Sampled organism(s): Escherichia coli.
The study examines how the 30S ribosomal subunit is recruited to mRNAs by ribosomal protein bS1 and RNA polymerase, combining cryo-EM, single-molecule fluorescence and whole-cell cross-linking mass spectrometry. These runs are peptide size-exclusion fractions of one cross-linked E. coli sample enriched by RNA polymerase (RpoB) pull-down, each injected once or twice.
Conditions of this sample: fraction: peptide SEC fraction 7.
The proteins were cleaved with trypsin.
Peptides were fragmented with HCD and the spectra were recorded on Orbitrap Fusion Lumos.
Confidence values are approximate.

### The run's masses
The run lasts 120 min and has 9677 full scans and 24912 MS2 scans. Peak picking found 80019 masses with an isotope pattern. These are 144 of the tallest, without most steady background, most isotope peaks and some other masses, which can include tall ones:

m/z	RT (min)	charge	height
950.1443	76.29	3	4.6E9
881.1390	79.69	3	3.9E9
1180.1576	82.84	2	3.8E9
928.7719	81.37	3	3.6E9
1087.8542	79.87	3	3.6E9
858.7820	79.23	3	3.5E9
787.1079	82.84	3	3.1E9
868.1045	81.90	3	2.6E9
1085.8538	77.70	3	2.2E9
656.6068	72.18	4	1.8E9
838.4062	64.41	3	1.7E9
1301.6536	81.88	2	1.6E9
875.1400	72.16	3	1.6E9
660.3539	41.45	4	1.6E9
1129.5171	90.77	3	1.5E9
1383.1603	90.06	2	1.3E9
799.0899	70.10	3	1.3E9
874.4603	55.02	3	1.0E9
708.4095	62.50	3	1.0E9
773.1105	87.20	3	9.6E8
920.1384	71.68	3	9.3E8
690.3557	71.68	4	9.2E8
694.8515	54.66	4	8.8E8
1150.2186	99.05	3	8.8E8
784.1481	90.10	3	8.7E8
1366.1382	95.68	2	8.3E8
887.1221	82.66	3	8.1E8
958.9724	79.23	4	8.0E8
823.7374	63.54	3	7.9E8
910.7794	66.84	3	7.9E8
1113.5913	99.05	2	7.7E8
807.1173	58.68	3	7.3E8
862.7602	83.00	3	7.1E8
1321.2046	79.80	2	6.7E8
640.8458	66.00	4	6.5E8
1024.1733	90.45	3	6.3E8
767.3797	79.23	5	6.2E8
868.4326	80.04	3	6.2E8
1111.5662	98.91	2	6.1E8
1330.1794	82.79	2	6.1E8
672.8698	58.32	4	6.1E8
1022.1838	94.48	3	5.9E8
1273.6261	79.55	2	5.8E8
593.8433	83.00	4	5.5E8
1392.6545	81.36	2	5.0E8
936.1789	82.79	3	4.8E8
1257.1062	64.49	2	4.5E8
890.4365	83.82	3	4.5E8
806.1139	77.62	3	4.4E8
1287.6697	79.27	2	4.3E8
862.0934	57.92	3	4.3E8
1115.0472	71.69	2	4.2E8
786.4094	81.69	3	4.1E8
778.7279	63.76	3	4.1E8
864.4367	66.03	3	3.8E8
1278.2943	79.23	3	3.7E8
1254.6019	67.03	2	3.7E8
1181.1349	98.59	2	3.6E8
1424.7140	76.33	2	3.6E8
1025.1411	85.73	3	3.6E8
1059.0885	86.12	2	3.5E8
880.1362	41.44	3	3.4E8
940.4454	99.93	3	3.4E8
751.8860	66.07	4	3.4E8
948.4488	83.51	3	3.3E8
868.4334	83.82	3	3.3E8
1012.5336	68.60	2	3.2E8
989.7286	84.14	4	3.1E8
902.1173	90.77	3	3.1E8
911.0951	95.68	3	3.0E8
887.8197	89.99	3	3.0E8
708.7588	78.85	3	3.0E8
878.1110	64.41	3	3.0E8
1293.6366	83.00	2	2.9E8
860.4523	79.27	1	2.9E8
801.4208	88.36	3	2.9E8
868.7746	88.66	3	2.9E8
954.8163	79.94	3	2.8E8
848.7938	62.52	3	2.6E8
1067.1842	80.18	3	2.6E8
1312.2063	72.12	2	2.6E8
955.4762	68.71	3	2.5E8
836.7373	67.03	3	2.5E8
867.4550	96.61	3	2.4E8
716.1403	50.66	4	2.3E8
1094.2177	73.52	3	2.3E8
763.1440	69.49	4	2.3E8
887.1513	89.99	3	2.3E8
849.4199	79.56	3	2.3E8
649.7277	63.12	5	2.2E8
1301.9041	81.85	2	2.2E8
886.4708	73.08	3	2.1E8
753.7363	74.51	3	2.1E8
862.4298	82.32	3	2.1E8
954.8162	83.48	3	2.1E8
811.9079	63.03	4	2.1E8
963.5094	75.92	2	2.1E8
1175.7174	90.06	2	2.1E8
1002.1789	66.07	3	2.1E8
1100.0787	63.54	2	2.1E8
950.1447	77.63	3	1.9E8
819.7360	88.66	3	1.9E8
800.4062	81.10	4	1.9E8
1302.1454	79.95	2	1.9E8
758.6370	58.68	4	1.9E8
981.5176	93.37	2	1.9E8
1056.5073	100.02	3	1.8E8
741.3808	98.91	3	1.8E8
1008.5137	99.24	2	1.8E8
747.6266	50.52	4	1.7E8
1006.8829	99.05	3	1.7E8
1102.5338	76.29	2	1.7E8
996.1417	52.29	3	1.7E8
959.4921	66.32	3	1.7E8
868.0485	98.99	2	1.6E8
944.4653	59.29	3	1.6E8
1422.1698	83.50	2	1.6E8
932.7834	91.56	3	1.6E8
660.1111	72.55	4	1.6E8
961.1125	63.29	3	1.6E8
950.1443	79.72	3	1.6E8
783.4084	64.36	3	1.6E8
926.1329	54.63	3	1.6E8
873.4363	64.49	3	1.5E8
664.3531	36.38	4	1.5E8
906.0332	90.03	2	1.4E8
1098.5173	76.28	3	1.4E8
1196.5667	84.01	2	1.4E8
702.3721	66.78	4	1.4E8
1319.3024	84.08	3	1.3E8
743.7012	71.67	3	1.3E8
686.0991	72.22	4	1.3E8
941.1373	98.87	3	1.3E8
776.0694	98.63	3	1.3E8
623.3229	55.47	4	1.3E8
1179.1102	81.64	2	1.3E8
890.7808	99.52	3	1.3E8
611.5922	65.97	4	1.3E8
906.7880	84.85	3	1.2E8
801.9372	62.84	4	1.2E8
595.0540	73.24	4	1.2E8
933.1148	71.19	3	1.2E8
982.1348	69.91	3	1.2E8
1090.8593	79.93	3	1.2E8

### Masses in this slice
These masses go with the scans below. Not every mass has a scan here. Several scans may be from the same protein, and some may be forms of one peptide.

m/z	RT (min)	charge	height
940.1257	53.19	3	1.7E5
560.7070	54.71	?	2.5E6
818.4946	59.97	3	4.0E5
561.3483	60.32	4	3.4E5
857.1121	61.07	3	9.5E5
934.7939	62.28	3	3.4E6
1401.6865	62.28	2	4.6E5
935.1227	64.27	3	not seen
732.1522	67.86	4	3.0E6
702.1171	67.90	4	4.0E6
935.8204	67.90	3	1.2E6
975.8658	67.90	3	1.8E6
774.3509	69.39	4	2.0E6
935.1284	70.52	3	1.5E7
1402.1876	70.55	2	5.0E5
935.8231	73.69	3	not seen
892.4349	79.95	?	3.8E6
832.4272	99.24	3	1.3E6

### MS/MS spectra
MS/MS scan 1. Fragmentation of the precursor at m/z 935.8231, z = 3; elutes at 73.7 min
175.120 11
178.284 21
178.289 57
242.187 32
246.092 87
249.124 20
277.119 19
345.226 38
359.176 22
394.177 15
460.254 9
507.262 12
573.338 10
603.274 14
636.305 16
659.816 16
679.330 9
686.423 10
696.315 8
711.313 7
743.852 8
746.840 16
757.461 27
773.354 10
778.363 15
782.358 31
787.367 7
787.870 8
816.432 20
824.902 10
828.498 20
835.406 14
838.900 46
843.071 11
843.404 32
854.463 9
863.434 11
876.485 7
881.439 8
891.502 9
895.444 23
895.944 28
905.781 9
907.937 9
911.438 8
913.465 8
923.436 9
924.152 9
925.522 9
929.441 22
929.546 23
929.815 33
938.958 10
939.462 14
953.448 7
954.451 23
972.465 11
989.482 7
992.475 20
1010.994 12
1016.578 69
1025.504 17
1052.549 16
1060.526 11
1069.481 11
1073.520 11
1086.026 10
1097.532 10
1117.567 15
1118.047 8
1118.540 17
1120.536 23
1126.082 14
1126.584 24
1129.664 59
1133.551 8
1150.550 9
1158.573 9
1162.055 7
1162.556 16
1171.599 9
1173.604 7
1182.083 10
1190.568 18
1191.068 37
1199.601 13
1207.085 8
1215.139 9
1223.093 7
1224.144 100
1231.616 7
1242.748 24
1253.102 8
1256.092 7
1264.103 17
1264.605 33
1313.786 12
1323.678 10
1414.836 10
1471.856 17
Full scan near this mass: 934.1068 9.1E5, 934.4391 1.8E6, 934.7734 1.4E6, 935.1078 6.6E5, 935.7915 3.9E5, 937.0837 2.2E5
Annotated peaks:
mz,ion
175.120,y1
345.226,y3
460.254,y4
573.338,y5
686.423,y6
757.461,y7
828.498,y8
929.546,y9
1016.578,y10
1129.664,y11
1242.748,y12
1313.786,y13
1414.836,y14
1471.856,y15
1052.549,y20(2+)
1126.082,y21(2+)
1224.144,y23(2+)
816.432,y23(3+)
246.092,b2
359.176,b3
954.451,b8
1069.481,b9
696.315,b12(2+)
746.840,b13(2+)
782.358,b14(2+)
838.900,b15(2+)
895.444,b16(2+)
938.958,b17(2+)
989.482,b18(2+)
1060.526,b20(2+)
1173.604,b22(2+)
1117.567,y21-NH3(2+)
1215.139,y23-H2O(2+)
773.354,b14-H2O(2+)
929.815,prec-H2O(3+)
711.313,PVFHDD internal
895.944,b16(2+)+i
939.462,b17(2+)+i
1126.584,y21(2+)+i
Sequences that fit:
- MNIPVFHDDQHGTAIISTAAILN[Deamidated]GLR (0.99)
Protein: NADP-dependent malic enzyme (maeB, P76558)

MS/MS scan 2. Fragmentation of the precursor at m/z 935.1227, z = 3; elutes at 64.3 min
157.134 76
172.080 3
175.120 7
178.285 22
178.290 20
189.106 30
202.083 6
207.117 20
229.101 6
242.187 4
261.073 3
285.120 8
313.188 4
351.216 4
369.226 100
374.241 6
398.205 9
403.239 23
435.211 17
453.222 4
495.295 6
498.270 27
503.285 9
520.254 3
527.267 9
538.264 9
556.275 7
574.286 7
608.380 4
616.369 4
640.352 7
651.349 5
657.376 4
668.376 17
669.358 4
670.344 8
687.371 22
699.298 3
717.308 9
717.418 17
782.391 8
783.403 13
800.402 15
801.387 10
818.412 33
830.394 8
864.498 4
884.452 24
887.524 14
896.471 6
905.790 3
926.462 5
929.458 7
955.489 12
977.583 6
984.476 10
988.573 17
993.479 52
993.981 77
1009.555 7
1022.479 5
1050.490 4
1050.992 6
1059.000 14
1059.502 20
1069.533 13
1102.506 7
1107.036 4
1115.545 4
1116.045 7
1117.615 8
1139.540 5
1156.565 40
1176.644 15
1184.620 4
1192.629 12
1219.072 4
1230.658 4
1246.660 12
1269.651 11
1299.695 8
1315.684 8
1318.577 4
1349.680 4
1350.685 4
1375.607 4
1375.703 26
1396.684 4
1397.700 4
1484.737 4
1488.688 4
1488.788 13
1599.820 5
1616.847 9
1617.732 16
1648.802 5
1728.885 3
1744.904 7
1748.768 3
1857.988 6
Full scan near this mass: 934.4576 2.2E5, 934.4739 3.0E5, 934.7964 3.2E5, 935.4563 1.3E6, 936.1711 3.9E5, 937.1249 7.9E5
Annotated peaks:
mz,ion
175.120,y1
369.226,y3
498.270,y4
668.376,y6
783.403,y7
884.452,y8
955.489,y9
1069.533,y10
1156.565,y11
1269.651,y12
1397.700,y13
1484.737,y14
993.479,y19(2+)
1059.000,y20(2+)
1115.545,y21(2+)
202.083,b2
574.286,b6
687.371,b7
818.412,b8
351.216,y3-H2O
651.349,y6-NH3
1139.540,y11-NH3
1050.490,y20-NH3(2+)
1107.036,y21-NH3(2+)
285.120,b3-H2O
398.205,b4-H2O
556.275,b6-H2O
669.358,b7-H2O
670.344,b7-NH3
800.402,b8-H2O
801.387,b8-NH3
229.101,MP internal
993.981,y19(2+)+i
1050.992,y20-NH3(2+)+i
1059.502,y20(2+)+i
1116.045,y21(2+)+i
Sequences that fit:
- NSTLSALMPSETSSQISNATN[Deamidated]GIEPPR (0.99)
Protein: Ribonucleoside-diphosphate reductase 1 subunit alpha (nrdA, P00452)

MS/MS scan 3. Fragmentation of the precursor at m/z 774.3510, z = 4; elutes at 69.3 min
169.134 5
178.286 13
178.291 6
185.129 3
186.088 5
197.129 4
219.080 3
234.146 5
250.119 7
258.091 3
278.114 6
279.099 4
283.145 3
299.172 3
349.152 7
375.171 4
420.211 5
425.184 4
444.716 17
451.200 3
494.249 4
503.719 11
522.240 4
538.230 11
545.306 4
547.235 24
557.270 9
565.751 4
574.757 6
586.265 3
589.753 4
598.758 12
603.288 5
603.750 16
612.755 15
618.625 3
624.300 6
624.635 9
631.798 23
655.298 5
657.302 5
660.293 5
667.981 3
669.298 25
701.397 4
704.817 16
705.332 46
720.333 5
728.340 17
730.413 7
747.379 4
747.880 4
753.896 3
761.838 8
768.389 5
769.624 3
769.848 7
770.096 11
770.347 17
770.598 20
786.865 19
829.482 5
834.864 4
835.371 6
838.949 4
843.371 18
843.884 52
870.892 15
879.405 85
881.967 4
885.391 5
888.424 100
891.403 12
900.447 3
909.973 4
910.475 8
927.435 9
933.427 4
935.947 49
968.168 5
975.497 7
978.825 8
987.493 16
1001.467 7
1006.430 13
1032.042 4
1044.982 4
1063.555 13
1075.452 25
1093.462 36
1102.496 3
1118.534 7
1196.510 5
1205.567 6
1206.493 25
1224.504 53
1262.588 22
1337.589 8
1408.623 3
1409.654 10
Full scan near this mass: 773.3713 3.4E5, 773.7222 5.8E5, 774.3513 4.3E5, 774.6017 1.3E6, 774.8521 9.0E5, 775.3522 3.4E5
Annotated peaks:
mz,ion
234.146,y2
420.211,y4
557.270,y5
720.333,y6
888.424,y8
444.716,y8(2+)
987.493,y9
494.249,y9(2+)
1118.534,y10
1205.567,y11
603.288,y11(2+)
1262.588,y12
631.798,y12(2+)
1409.654,y13
705.332,y13(2+)
786.865,y14(2+)
843.884,y15(2+)
879.405,y16(2+)
935.947,y17(2+)
624.300,y17(3+)
1001.467,y18(2+)
667.981,y18(3+)
1044.982,y19(2+)
1102.496,y20(2+)
586.265,b5
657.302,b6
728.340,b7
891.403,b8
1006.430,b9
503.719,b9(2+)
1093.462,b10
547.235,b10(2+)
1224.504,b11
612.755,b11(2+)
1337.589,b12
669.298,b12(2+)
1408.623,b13
704.817,b13(2+)
761.838,b14(2+)
843.371,b15(2+)
835.371,y15-NH3(2+)
870.892,y16-NH3(2+)
927.435,y17-NH3(2+)
1075.452,b10-H2O
538.230,b10-H2O(2+)
1206.493,b11-H2O
603.750,b11-H2O(2+)
660.293,b12-H2O(2+)
834.864,b15-NH3(2+)
1196.510,a11
769.848,prec-H2O(4+)
770.096,prec-NH3(4+)
169.134,VP-CO internal
185.129,IA internal
186.088,AN internal
197.129,VP internal
219.080,SM internal
250.119,NY-CO internal
278.114,NY internal
279.099,YD internal
299.172,IAN internal
349.152,ANY internal
375.171,GSMV internal
425.184,NYF internal
624.635,y17(3+)+i
770.347,prec-NH3(4+)+i
770.598,prec-NH3(4+)+2i
Sequences that fit:
- AFEHTAAYDSMIANYFGSMVPAYHGESK (0.99)
Protein: Bifunctional purine biosynthesis protein PurH (purH, Q8X611)

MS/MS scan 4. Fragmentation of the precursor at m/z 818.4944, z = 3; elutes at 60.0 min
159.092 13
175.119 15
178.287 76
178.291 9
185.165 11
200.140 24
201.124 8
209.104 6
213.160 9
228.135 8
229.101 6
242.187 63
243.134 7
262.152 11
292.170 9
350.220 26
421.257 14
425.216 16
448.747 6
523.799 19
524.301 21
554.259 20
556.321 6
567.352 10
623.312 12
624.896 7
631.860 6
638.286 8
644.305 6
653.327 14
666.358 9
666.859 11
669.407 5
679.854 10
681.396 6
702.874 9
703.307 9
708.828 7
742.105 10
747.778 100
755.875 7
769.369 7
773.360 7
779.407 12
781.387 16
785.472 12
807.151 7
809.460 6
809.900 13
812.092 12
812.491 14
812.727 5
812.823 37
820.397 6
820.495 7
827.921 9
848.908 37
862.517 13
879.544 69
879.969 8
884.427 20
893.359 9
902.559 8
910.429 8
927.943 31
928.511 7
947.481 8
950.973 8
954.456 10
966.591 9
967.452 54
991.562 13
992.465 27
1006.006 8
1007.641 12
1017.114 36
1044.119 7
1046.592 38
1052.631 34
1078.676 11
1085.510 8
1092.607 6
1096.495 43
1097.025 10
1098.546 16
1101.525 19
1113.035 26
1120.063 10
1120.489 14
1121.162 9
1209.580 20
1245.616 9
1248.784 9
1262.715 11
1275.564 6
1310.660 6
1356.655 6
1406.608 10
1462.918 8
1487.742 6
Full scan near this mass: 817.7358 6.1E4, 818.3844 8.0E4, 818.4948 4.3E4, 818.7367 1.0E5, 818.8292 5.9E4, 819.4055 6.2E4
Annotated peaks:
mz,ion
556.321,y5
669.407,y6
879.544,y8
1007.641,y9
1078.676,y10
1248.784,y12
624.896,y12(2+)
1462.918,y14
902.559,y17(2+)
966.591,y18(2+)
1017.114,y19(2+)
1052.631,y20(2+)
1121.162,y21(2+)
747.778,y21(3+)
785.472,y22(3+)
213.160,b2
350.220,b3
421.257,b4
779.407,b7
991.562,b9
1092.607,b10
1262.715,b12
631.860,b12(2+)
862.517,y8-NH3
1044.119,y20-NH3(2+)
185.165,a2
812.491,prec-H2O(3+)
812.823,prec-NH3(3+)
Sequences that fit:
- VLHATQELVTLGLAKPILIGRPN (0.99)
Protein: NADP-dependent malic enzyme (maeB, P76558)

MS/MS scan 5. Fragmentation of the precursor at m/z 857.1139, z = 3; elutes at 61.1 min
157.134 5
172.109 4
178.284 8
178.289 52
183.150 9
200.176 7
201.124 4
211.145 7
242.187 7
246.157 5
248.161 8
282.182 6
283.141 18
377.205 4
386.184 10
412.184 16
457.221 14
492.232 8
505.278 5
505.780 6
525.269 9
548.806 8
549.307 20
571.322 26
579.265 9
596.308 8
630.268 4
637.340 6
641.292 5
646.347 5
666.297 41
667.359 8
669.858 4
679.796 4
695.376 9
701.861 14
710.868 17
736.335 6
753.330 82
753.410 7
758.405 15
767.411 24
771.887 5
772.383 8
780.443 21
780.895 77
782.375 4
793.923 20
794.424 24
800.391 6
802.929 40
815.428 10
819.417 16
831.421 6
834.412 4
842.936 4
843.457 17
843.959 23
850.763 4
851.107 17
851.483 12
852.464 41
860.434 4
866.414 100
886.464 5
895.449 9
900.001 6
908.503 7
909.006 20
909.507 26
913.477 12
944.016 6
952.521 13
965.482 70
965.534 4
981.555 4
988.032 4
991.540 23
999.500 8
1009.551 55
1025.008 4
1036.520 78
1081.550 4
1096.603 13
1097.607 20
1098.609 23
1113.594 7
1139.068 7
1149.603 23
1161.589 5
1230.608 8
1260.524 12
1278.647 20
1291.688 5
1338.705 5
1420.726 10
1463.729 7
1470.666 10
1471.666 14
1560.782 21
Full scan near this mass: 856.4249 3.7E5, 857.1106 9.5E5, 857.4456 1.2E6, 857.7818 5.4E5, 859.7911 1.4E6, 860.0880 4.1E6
Annotated peaks:
mz,ion
248.161,y2
377.205,y3
492.232,y4
579.265,y5
666.297,y6
753.330,y7
866.414,y8
965.482,y9
1036.520,y10
1149.603,y11
1278.647,y12
1463.729,y14
1560.782,y15
780.895,y15(2+)
831.421,y16(2+)
895.449,y18(2+)
386.184,b3
457.221,b4
667.359,b6
780.443,b7
851.483,b8
908.503,b9
1009.551,b10
505.278,b10(2+)
1291.688,b13
646.347,b13(2+)
1420.726,b14
710.868,b14(2+)
767.411,b15(2+)
802.929,b16(2+)
852.464,b17(2+)
909.006,b18(2+)
952.521,b19(2+)
1161.589,b23(2+)
771.887,y15-H2O(2+)
772.383,y15-NH3(2+)
991.540,b10-H2O
637.340,b13-H2O(2+)
701.861,b14-H2O(2+)
758.405,b15-H2O(2+)
793.923,b16-H2O(2+)
843.457,b17-H2O(2+)
900.001,b18-H2O(2+)
944.016,b19-NH3(2+)
981.555,a10
851.107,prec-H2O(3+)
183.150,PL-CO internal
201.124,IS internal
211.145,PL internal
282.182,APL internal
283.141,PGQ internal
412.184,PGQE internal
525.269,PGQEL internal
596.308,PGQELA internal
505.780,b10(2+)+i
794.424,b16-H2O(2+)+i
843.959,b17-H2O(2+)+i
909.507,b18(2+)+i
Sequences that fit:
- TFHAPLIAGTPGQELAVISSSDETK (0.99)
Protein: Uncharacterized oxidoreductase YdgJ (ydgJ, P77376)

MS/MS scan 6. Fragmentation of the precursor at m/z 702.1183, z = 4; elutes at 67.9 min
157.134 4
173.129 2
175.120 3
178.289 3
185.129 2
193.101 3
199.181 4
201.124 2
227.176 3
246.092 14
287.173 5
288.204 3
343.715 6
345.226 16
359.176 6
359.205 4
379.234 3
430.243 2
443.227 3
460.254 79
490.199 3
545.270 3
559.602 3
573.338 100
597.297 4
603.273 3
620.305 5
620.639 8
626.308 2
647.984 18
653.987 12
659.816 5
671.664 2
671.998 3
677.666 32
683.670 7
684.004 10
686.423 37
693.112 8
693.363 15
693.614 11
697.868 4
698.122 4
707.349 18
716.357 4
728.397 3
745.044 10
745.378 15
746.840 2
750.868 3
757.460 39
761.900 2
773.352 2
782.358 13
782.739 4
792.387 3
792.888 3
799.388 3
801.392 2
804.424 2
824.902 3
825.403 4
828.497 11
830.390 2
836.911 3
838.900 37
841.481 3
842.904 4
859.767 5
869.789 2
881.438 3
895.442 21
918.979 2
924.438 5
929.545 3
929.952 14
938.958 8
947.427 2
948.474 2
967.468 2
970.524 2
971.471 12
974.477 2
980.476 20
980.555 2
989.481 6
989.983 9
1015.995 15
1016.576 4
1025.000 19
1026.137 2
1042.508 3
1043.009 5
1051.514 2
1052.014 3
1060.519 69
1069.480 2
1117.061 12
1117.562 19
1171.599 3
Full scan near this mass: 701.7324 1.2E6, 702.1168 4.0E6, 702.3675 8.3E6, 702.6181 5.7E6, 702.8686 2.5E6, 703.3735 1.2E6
Same neutral mass as scan 1, at another charge, but 6 min earlier. Recurring here: that scan's y3, y4, y5, y6, y7, y8, y9 and y10.
Annotated peaks:
mz,ion
175.120,y1
288.204,y2
345.226,y3
460.254,y4
573.338,y5
287.173,y5(2+)
686.423,y6
343.715,y6(2+)
757.460,y7
379.234,y7(2+)
828.497,y8
929.545,y9
1016.576,y10
246.092,b2
359.176,b3
1069.480,b9
746.840,b13(2+)
782.358,b14(2+)
838.900,b15(2+)
559.602,b15(3+)
895.442,b16(2+)
597.297,b16(3+)
938.958,b17(2+)
626.308,b17(3+)
989.481,b18(2+)
1025.000,b19(2+)
683.670,b19(3+)
1060.519,b20(2+)
707.349,b20(3+)
1117.061,b21(2+)
745.044,b21(3+)
782.739,b22(3+)
443.227,y4-NH3
1117.562,y21-NH3(2+)
773.352,b14-H2O(2+)
830.390,b15-NH3(2+)
929.952,b17-H2O(2+)
980.476,b18-H2O(2+)
1015.995,b19-H2O(2+)
1051.514,b20-H2O(2+)
1052.014,b20-NH3(2+)
157.134,AI-CO internal
173.129,IS-CO internal
185.129,AI internal
199.181,II-CO internal
201.124,IS internal
227.176,II internal
684.004,b19(3+)+i
745.378,b21(3+)+i
989.983,b18(2+)+i
Sequences that fit:
- MNIPVFHDDQHGTAIISTAAILN[Deamidated]GLR (0.99)
Protein: NADP-dependent malic enzyme (maeB, P76558)

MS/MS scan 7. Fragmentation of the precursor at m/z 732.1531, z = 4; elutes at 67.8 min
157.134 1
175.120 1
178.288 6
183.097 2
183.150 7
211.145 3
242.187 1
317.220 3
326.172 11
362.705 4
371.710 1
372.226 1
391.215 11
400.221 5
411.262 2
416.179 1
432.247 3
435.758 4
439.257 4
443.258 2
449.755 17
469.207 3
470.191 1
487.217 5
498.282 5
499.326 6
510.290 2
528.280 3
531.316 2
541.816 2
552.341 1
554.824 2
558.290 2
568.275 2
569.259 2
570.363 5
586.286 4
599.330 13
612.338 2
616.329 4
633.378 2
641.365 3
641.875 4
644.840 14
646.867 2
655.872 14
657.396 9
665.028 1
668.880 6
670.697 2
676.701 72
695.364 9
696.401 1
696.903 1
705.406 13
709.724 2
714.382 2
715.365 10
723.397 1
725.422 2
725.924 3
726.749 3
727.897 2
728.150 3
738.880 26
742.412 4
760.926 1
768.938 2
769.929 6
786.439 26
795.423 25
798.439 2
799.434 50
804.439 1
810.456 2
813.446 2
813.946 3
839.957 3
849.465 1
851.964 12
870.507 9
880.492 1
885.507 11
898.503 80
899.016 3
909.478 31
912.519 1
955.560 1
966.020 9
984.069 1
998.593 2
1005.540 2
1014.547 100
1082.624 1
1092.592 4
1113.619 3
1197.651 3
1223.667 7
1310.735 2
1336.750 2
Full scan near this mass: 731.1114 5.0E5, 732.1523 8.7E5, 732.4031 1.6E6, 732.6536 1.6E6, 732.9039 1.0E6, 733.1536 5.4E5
Annotated peaks:
mz,ion
175.120,y1
633.378,y5
510.290,y8(2+)
616.329,y10(2+)
644.840,y11(2+)
695.364,y12(2+)
738.880,y13(2+)
795.423,y14(2+)
851.964,y15(2+)
909.478,y16(2+)
966.020,y17(2+)
1014.547,y18(2+)
676.701,y18(3+)
709.724,y19(3+)
1092.592,y20(2+)
528.280,b4
641.365,b5
742.412,b6
371.710,b6(2+)
799.434,b7
400.221,b7(2+)
898.503,b8
449.755,b8(2+)
498.282,b9(2+)
554.824,b10(2+)
1223.667,b11
612.338,b11(2+)
1336.750,b12
668.880,b12(2+)
725.422,b13(2+)
768.938,b14(2+)
1005.540,y18-H2O(2+)
362.705,b6-H2O(2+)
391.215,b7-H2O(2+)
880.492,b8-H2O
810.456,b15-H2O(2+)
870.507,a8
727.897,prec-NH3(4+)
183.150,PI-CO internal
211.145,PI internal
326.172,PID internal
439.257,PIDI internal
552.341,PIDII internal
725.924,b13(2+)+i
728.150,prec-NH3(4+)+i
Sequences that fit:
- RIEELTGVPIDIISTGPDRTETMILR (0.99)
Protein: Adenylosuccinate synthetase (purA, P0A7D6)

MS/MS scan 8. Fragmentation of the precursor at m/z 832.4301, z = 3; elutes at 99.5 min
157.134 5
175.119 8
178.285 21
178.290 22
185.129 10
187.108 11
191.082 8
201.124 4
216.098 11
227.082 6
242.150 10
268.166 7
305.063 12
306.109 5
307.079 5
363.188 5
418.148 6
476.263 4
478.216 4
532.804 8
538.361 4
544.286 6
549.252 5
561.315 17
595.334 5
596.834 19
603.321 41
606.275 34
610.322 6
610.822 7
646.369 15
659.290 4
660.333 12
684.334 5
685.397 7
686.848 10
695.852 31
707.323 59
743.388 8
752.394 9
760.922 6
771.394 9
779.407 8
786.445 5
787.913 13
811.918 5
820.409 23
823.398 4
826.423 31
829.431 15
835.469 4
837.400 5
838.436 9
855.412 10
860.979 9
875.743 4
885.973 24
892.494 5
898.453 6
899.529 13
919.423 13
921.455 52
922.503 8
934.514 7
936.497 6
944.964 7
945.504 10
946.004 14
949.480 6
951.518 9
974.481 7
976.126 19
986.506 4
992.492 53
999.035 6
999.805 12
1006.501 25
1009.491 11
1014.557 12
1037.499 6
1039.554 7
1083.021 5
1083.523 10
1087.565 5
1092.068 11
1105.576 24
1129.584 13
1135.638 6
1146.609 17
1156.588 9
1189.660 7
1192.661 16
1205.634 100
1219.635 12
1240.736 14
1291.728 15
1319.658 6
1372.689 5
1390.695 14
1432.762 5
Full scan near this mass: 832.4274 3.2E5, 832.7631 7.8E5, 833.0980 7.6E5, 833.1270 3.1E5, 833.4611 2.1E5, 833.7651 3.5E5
Annotated peaks:
mz,ion
363.188,y3
478.216,y4
549.252,y5
606.275,y6
707.323,y7
820.409,y8
921.455,y9
992.492,y10
1105.576,y11
855.412,y16(2+)
538.361,b5
685.397,b6
786.445,b7
899.529,b8
1014.557,b9
1129.584,b10
1319.658,b11
1390.695,b12
974.481,y10-H2O
1087.565,y11-H2O
544.286,y11-H2O(2+)
1372.689,b12-H2O
826.423,prec-H2O(3+)
Sequences that fit:
- LPLTLM[Oxidation]TLDDW[Trp->Kynurenin]ALATITGADSEK (0.90)
Protein: tRNA-modifying protein YgfZ (ygfZ, P0ADE8)

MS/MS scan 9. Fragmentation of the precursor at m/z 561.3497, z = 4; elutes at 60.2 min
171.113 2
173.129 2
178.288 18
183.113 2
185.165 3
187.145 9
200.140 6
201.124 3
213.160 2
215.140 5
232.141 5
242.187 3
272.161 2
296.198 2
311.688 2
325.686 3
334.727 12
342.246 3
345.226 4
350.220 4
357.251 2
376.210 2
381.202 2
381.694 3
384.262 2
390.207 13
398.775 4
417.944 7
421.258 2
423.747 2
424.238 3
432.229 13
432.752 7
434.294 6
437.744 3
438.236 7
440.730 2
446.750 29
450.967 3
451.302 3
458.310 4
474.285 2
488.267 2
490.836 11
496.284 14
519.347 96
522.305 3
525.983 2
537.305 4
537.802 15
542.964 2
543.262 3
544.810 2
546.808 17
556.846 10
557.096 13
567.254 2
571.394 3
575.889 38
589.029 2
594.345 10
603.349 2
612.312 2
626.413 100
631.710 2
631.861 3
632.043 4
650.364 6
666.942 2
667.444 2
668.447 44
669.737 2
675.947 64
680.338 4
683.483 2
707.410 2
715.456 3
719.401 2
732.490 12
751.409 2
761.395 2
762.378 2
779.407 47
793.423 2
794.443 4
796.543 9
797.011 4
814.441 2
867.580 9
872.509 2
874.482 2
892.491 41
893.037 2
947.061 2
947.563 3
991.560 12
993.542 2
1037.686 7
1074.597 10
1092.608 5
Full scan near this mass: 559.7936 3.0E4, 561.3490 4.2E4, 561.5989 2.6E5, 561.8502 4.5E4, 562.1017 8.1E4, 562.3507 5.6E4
Relative to scan 4, this peptide measures about 211.09 Da lighter. The peaks in common include scan 4's b2, b3, b4, b7, b9, b10 and b12(2+). Shifted by that mass: scan 4's y5 to 345.226 (y3 here), y6 to 458.310 (y4 here), y8 to 668.447 (y6 here), y9 to 796.543 (y7 here), y10 to 867.580 (y8 here).
Annotated peaks:
mz,ion
232.141,y2
345.226,y3
458.310,y4
571.394,y5
668.447,y6
334.727,y6(2+)
796.543,y7
398.775,y7(2+)
867.580,y8
434.294,y8(2+)
490.836,y9(2+)
1037.686,y10
519.347,y10(2+)
575.889,y11(2+)
384.262,y11(3+)
626.413,y12(2+)
417.944,y12(3+)
675.947,y13(2+)
450.967,y13(3+)
732.490,y14(2+)
797.011,y15(2+)
213.160,b2
350.220,b3
421.258,b4
522.305,b5
650.364,b6
325.686,b6(2+)
779.407,b7
390.207,b7(2+)
892.491,b8
446.750,b8(2+)
991.560,b9
496.284,b9(2+)
1092.608,b10
546.808,b10(2+)
603.349,b11(2+)
631.861,b12(2+)
893.037,b17(2+)
666.942,y13-H2O(2+)
761.395,b7-H2O
762.378,b7-NH3
381.202,b7-H2O(2+)
381.694,b7-NH3(2+)
874.482,b8-H2O
437.744,b8-H2O(2+)
438.236,b8-NH3(2+)
1074.597,b10-H2O
537.802,b10-H2O(2+)
594.345,b11-H2O(2+)
185.165,a2
751.409,a7
556.846,prec-H2O(4+)
557.096,prec-NH3(4+)
171.113,LG internal
173.129,VT-CO internal
183.113,VT-H2O internal
187.145,TL-CO internal
200.140,AK internal
201.124,VT internal
215.140,TL internal
272.161,TLG internal
451.302,y13(3+)+i
667.444,y13-H2O(2+)+i
Sequences that fit:
- VLHATQELVTLGLAKPILIGR (0.99)
Protein: NADP-dependent malic enzyme (maeB, P76558)

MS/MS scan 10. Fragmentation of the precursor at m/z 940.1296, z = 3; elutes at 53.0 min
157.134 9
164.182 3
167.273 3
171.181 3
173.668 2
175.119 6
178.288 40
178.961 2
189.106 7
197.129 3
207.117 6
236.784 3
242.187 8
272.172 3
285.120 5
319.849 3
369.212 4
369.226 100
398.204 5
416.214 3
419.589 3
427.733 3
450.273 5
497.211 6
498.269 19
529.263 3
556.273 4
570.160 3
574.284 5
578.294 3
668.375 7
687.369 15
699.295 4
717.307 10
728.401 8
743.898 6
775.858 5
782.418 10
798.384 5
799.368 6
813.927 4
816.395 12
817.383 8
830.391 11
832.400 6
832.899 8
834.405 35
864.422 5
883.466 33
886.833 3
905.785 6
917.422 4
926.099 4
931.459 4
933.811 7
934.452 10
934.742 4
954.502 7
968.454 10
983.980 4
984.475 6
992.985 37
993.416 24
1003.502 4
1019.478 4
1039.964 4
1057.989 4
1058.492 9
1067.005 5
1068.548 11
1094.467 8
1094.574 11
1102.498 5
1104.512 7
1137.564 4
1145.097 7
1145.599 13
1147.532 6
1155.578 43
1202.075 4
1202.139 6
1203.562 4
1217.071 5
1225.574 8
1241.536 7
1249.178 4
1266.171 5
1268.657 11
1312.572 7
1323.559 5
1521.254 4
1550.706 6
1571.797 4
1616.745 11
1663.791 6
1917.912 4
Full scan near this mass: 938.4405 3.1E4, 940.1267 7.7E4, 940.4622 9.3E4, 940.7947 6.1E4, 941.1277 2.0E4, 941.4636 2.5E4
Relative to scan 2, the neutral mass is about 15.02 Da heavier. Recurring here: scan 2's b6, b7, y1, y3, y4 and y6.
Annotated peaks:
mz,ion
175.119,y1
272.172,y2
369.226,y3
498.269,y4
668.375,y6
782.418,y7
883.466,y8
954.502,y9
1068.548,y10
1155.578,y11
578.294,y11(2+)
1268.657,y12
992.985,y19(2+)
1202.075,y23(2+)
416.214,b4
574.284,b6
687.369,b7
834.405,b8
931.459,b9
1147.532,b11
1550.706,b15
1663.791,b16
1137.564,y11-H2O
983.980,y19-H2O(2+)
984.475,y19-NH3(2+)
1057.989,y20-NH3(2+)
285.120,b3-H2O
398.204,b4-H2O
556.273,b6-H2O
816.395,b8-H2O
817.383,b8-NH3
934.452,prec-NH3(3+)
1058.492,y20-NH3(2+)+i
Sequences that fit:
- NSTLSALM[Oxidation]PSETSSQISNATNGIEPPR (0.99)
Protein: Ribonucleoside-diphosphate reductase 1 subunit alpha (nrdA, P00452)

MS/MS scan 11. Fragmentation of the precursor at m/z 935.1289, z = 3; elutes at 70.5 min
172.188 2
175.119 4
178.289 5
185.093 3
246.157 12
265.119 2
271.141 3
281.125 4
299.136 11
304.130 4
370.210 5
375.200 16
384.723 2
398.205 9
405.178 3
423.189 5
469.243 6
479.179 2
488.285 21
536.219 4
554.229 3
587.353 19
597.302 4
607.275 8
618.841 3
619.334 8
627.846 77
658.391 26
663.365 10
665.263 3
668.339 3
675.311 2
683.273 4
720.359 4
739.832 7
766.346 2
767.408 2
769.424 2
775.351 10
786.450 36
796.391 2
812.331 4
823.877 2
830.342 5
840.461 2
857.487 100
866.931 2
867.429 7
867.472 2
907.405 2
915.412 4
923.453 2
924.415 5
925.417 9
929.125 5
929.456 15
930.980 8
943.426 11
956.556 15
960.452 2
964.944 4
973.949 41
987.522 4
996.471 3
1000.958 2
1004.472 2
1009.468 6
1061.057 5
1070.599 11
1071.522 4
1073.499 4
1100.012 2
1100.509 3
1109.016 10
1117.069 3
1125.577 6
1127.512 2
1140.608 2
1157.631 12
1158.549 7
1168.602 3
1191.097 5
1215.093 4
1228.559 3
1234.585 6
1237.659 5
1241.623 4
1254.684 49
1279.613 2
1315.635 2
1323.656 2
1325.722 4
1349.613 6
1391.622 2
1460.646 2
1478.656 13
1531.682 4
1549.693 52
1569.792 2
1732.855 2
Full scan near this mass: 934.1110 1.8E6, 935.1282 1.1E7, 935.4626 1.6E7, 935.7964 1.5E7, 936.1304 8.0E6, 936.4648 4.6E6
Annotated peaks:
mz,ion
175.119,y1
246.157,y2
375.200,y3
488.285,y4
587.353,y5
658.391,y6
786.450,y7
857.487,y8
956.556,y9
1070.599,y10
1157.631,y11
1254.684,y12
627.846,y12(2+)
1325.722,y13
663.365,y13(2+)
1569.792,y15
1732.855,y16
866.931,y16(2+)
930.980,y17(2+)
987.522,y18(2+)
1061.057,y19(2+)
1125.577,y20(2+)
1191.097,y21(2+)
1241.623,y22(2+)
423.189,b4
554.229,b5
683.273,b6
830.342,b7
943.426,b8
1071.522,b9
1234.585,b10
1349.613,b11
675.311,b11(2+)
1478.656,b12
739.832,b12(2+)
1549.693,b13
775.351,b13(2+)
823.877,b14(2+)
924.415,b16(2+)
973.949,b17(2+)
1009.468,b18(2+)
1073.499,b19(2+)
1109.016,b20(2+)
1158.549,b21(2+)
1215.093,b22(2+)
1279.613,b23(2+)
769.424,y7-NH3
384.723,y7-H2O(2+)
840.461,y8-NH3
1140.608,y11-NH3
1237.659,y12-NH3
618.841,y12-H2O(2+)
619.334,y12-NH3(2+)
1117.069,y20-NH3(2+)
304.130,b3-H2O
405.178,b4-H2O
536.219,b5-H2O
665.263,b6-H2O
812.331,b7-H2O
925.417,b8-H2O
1460.646,b12-H2O
1531.682,b13-H2O
766.346,b13-H2O(2+)
915.412,b16-H2O(2+)
964.944,b17-H2O(2+)
1000.958,b18-NH3(2+)
1100.012,b20-H2O(2+)
1100.509,b20-NH3(2+)
929.125,prec-H2O(3+)
929.456,prec-NH3(3+)
185.093,PS internal
265.119,YT internal
271.141,AQA internal
281.125,PSN-H2O internal
299.136,PSN internal
370.210,VAQA internal
398.205,PSNV internal
469.243,PSNVA internal
479.179,YDEA internal
597.302,PSNVAQ internal
Sequences that fit:
- ASYTMEFLKYDEAPSNVAQAVIEAR (0.99)
Protein: Elongation factor G (fusA, P0A6N0)

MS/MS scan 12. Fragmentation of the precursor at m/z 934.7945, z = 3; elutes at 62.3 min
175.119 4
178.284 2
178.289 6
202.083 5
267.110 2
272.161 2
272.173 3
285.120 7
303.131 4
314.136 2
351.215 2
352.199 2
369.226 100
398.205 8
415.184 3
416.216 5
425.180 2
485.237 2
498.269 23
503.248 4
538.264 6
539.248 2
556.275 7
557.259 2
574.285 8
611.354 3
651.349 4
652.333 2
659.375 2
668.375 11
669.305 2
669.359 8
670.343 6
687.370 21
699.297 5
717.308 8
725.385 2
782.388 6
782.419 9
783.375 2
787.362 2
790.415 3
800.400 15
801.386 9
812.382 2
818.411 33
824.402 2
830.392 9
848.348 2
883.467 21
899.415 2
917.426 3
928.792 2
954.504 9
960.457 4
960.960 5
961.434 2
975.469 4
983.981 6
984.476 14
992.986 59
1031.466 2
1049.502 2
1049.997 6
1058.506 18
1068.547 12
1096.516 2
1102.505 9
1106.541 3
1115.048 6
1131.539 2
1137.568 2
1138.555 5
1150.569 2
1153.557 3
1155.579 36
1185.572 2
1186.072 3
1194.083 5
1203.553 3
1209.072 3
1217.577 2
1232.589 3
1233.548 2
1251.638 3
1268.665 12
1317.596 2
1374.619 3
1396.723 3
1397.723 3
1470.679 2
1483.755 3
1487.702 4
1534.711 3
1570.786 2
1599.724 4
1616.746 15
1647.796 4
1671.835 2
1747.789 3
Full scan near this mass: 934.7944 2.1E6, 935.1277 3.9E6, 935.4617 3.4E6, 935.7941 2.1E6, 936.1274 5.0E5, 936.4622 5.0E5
Against scan 2, the neutral mass is about 0.98 Da lighter. Shared peaks include scan 2's b2, b6, b7, b8, y1, y3, y4 and y6. Shifted by that mass: scan 2's y7 to 782.419, y8 to 883.467, y9 to 954.504, y10 to 1068.547, y11 to 1155.579.
Annotated peaks:
mz,ion
175.119,y1
272.173,y2
369.226,y3
498.269,y4
611.354,y5
668.375,y6
782.419,y7
883.467,y8
954.504,y9
1068.547,y10
1155.579,y11
1268.665,y12
1396.723,y13
1483.755,y14
1570.786,y15
1671.835,y16
992.986,y19(2+)
1058.506,y20(2+)
1115.048,y21(2+)
1150.569,y22(2+)
1194.083,y23(2+)
202.083,b2
303.131,b3
416.216,b4
503.248,b5
574.285,b6
687.370,b7
818.411,b8
1131.539,b11
1232.589,b12
1534.711,b15
1647.796,b16
351.215,y3-H2O
352.199,y3-NH3
651.349,y6-NH3
1137.568,y11-H2O
1138.555,y11-NH3
1251.638,y12-NH3
983.981,y19-H2O(2+)
1049.502,y20-H2O(2+)
1049.997,y20-NH3(2+)
1106.541,y21-NH3(2+)
1185.572,y23-NH3(2+)
285.120,b3-H2O
398.205,b4-H2O
485.237,b5-H2O
556.275,b6-H2O
557.259,b6-NH3
669.359,b7-H2O
670.343,b7-NH3
800.400,b8-H2O
801.386,b8-NH3
659.375,a7
790.415,a8
928.792,prec-H2O(3+)
272.161,LSA internal
314.136,PSE internal
415.184,PSET internal
984.476,y19-H2O(2+)+i
1186.072,y23-NH3(2+)+i
1397.723,y13+i
Sequences that fit:
- NSTLSALMPSETSSQISNATNGIEPPR (0.99)
Protein: Ribonucleoside-diphosphate reductase 1 subunit alpha (nrdA, P00452)

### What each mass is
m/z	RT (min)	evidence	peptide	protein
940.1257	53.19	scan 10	NSTLSALM[Oxidation]PSETSSQISNATNGIEPPR	nrdA
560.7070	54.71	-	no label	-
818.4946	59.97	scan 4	VLHATQELVTLGLAKPILIGRPN	maeB
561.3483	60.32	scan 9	VLHATQELVTLGLAKPILIGR	maeB
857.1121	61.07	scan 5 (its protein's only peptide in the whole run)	TFHAPLIAGTPGQELAVISSSDETK	ydgJ (rests on one peptide)
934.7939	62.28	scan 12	NSTLSALMPSETSSQISNATNGIEPPR	nrdA
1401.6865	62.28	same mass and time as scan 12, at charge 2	NSTLSALMPSETSSQISNATNGIEPPR	nrdA
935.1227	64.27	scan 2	NSTLSALMPSETSSQISNATN[Deamidated]GIEPPR	nrdA
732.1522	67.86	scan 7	RIEELTGVPIDIISTGPDRTETMILR	purA
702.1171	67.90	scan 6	MNIPVFHDDQHGTAIISTAAILN[Deamidated]GLR	maeB
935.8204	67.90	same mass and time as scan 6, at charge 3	MNIPVFHDDQHGTAIISTAAILN[Deamidated]GLR	maeB
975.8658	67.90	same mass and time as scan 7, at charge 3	RIEELTGVPIDIISTGPDRTETMILR	purA
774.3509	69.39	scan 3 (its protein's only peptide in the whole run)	AFEHTAAYDSMIANYFGSMVPAYHGESK	purH (rests on one peptide)
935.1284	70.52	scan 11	ASYTMEFLKYDEAPSNVAQAVIEAR	fusA
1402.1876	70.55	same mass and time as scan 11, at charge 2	ASYTMEFLKYDEAPSNVAQAVIEAR	fusA
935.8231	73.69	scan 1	MNIPVFHDDQHGTAIISTAAILN[Deamidated]GLR	maeB
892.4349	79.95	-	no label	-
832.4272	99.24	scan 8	LPLTLM[Oxidation]TLDDW[Trp->Kynurenin]ALATITGADSEK	ygfZ

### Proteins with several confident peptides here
- Scans 1, 4, 6 and 9: 3 peptides of NADP-dependent malic enzyme (maeB, P76558). These scans cover residues 154-179 and 455-477 of its 759 residues.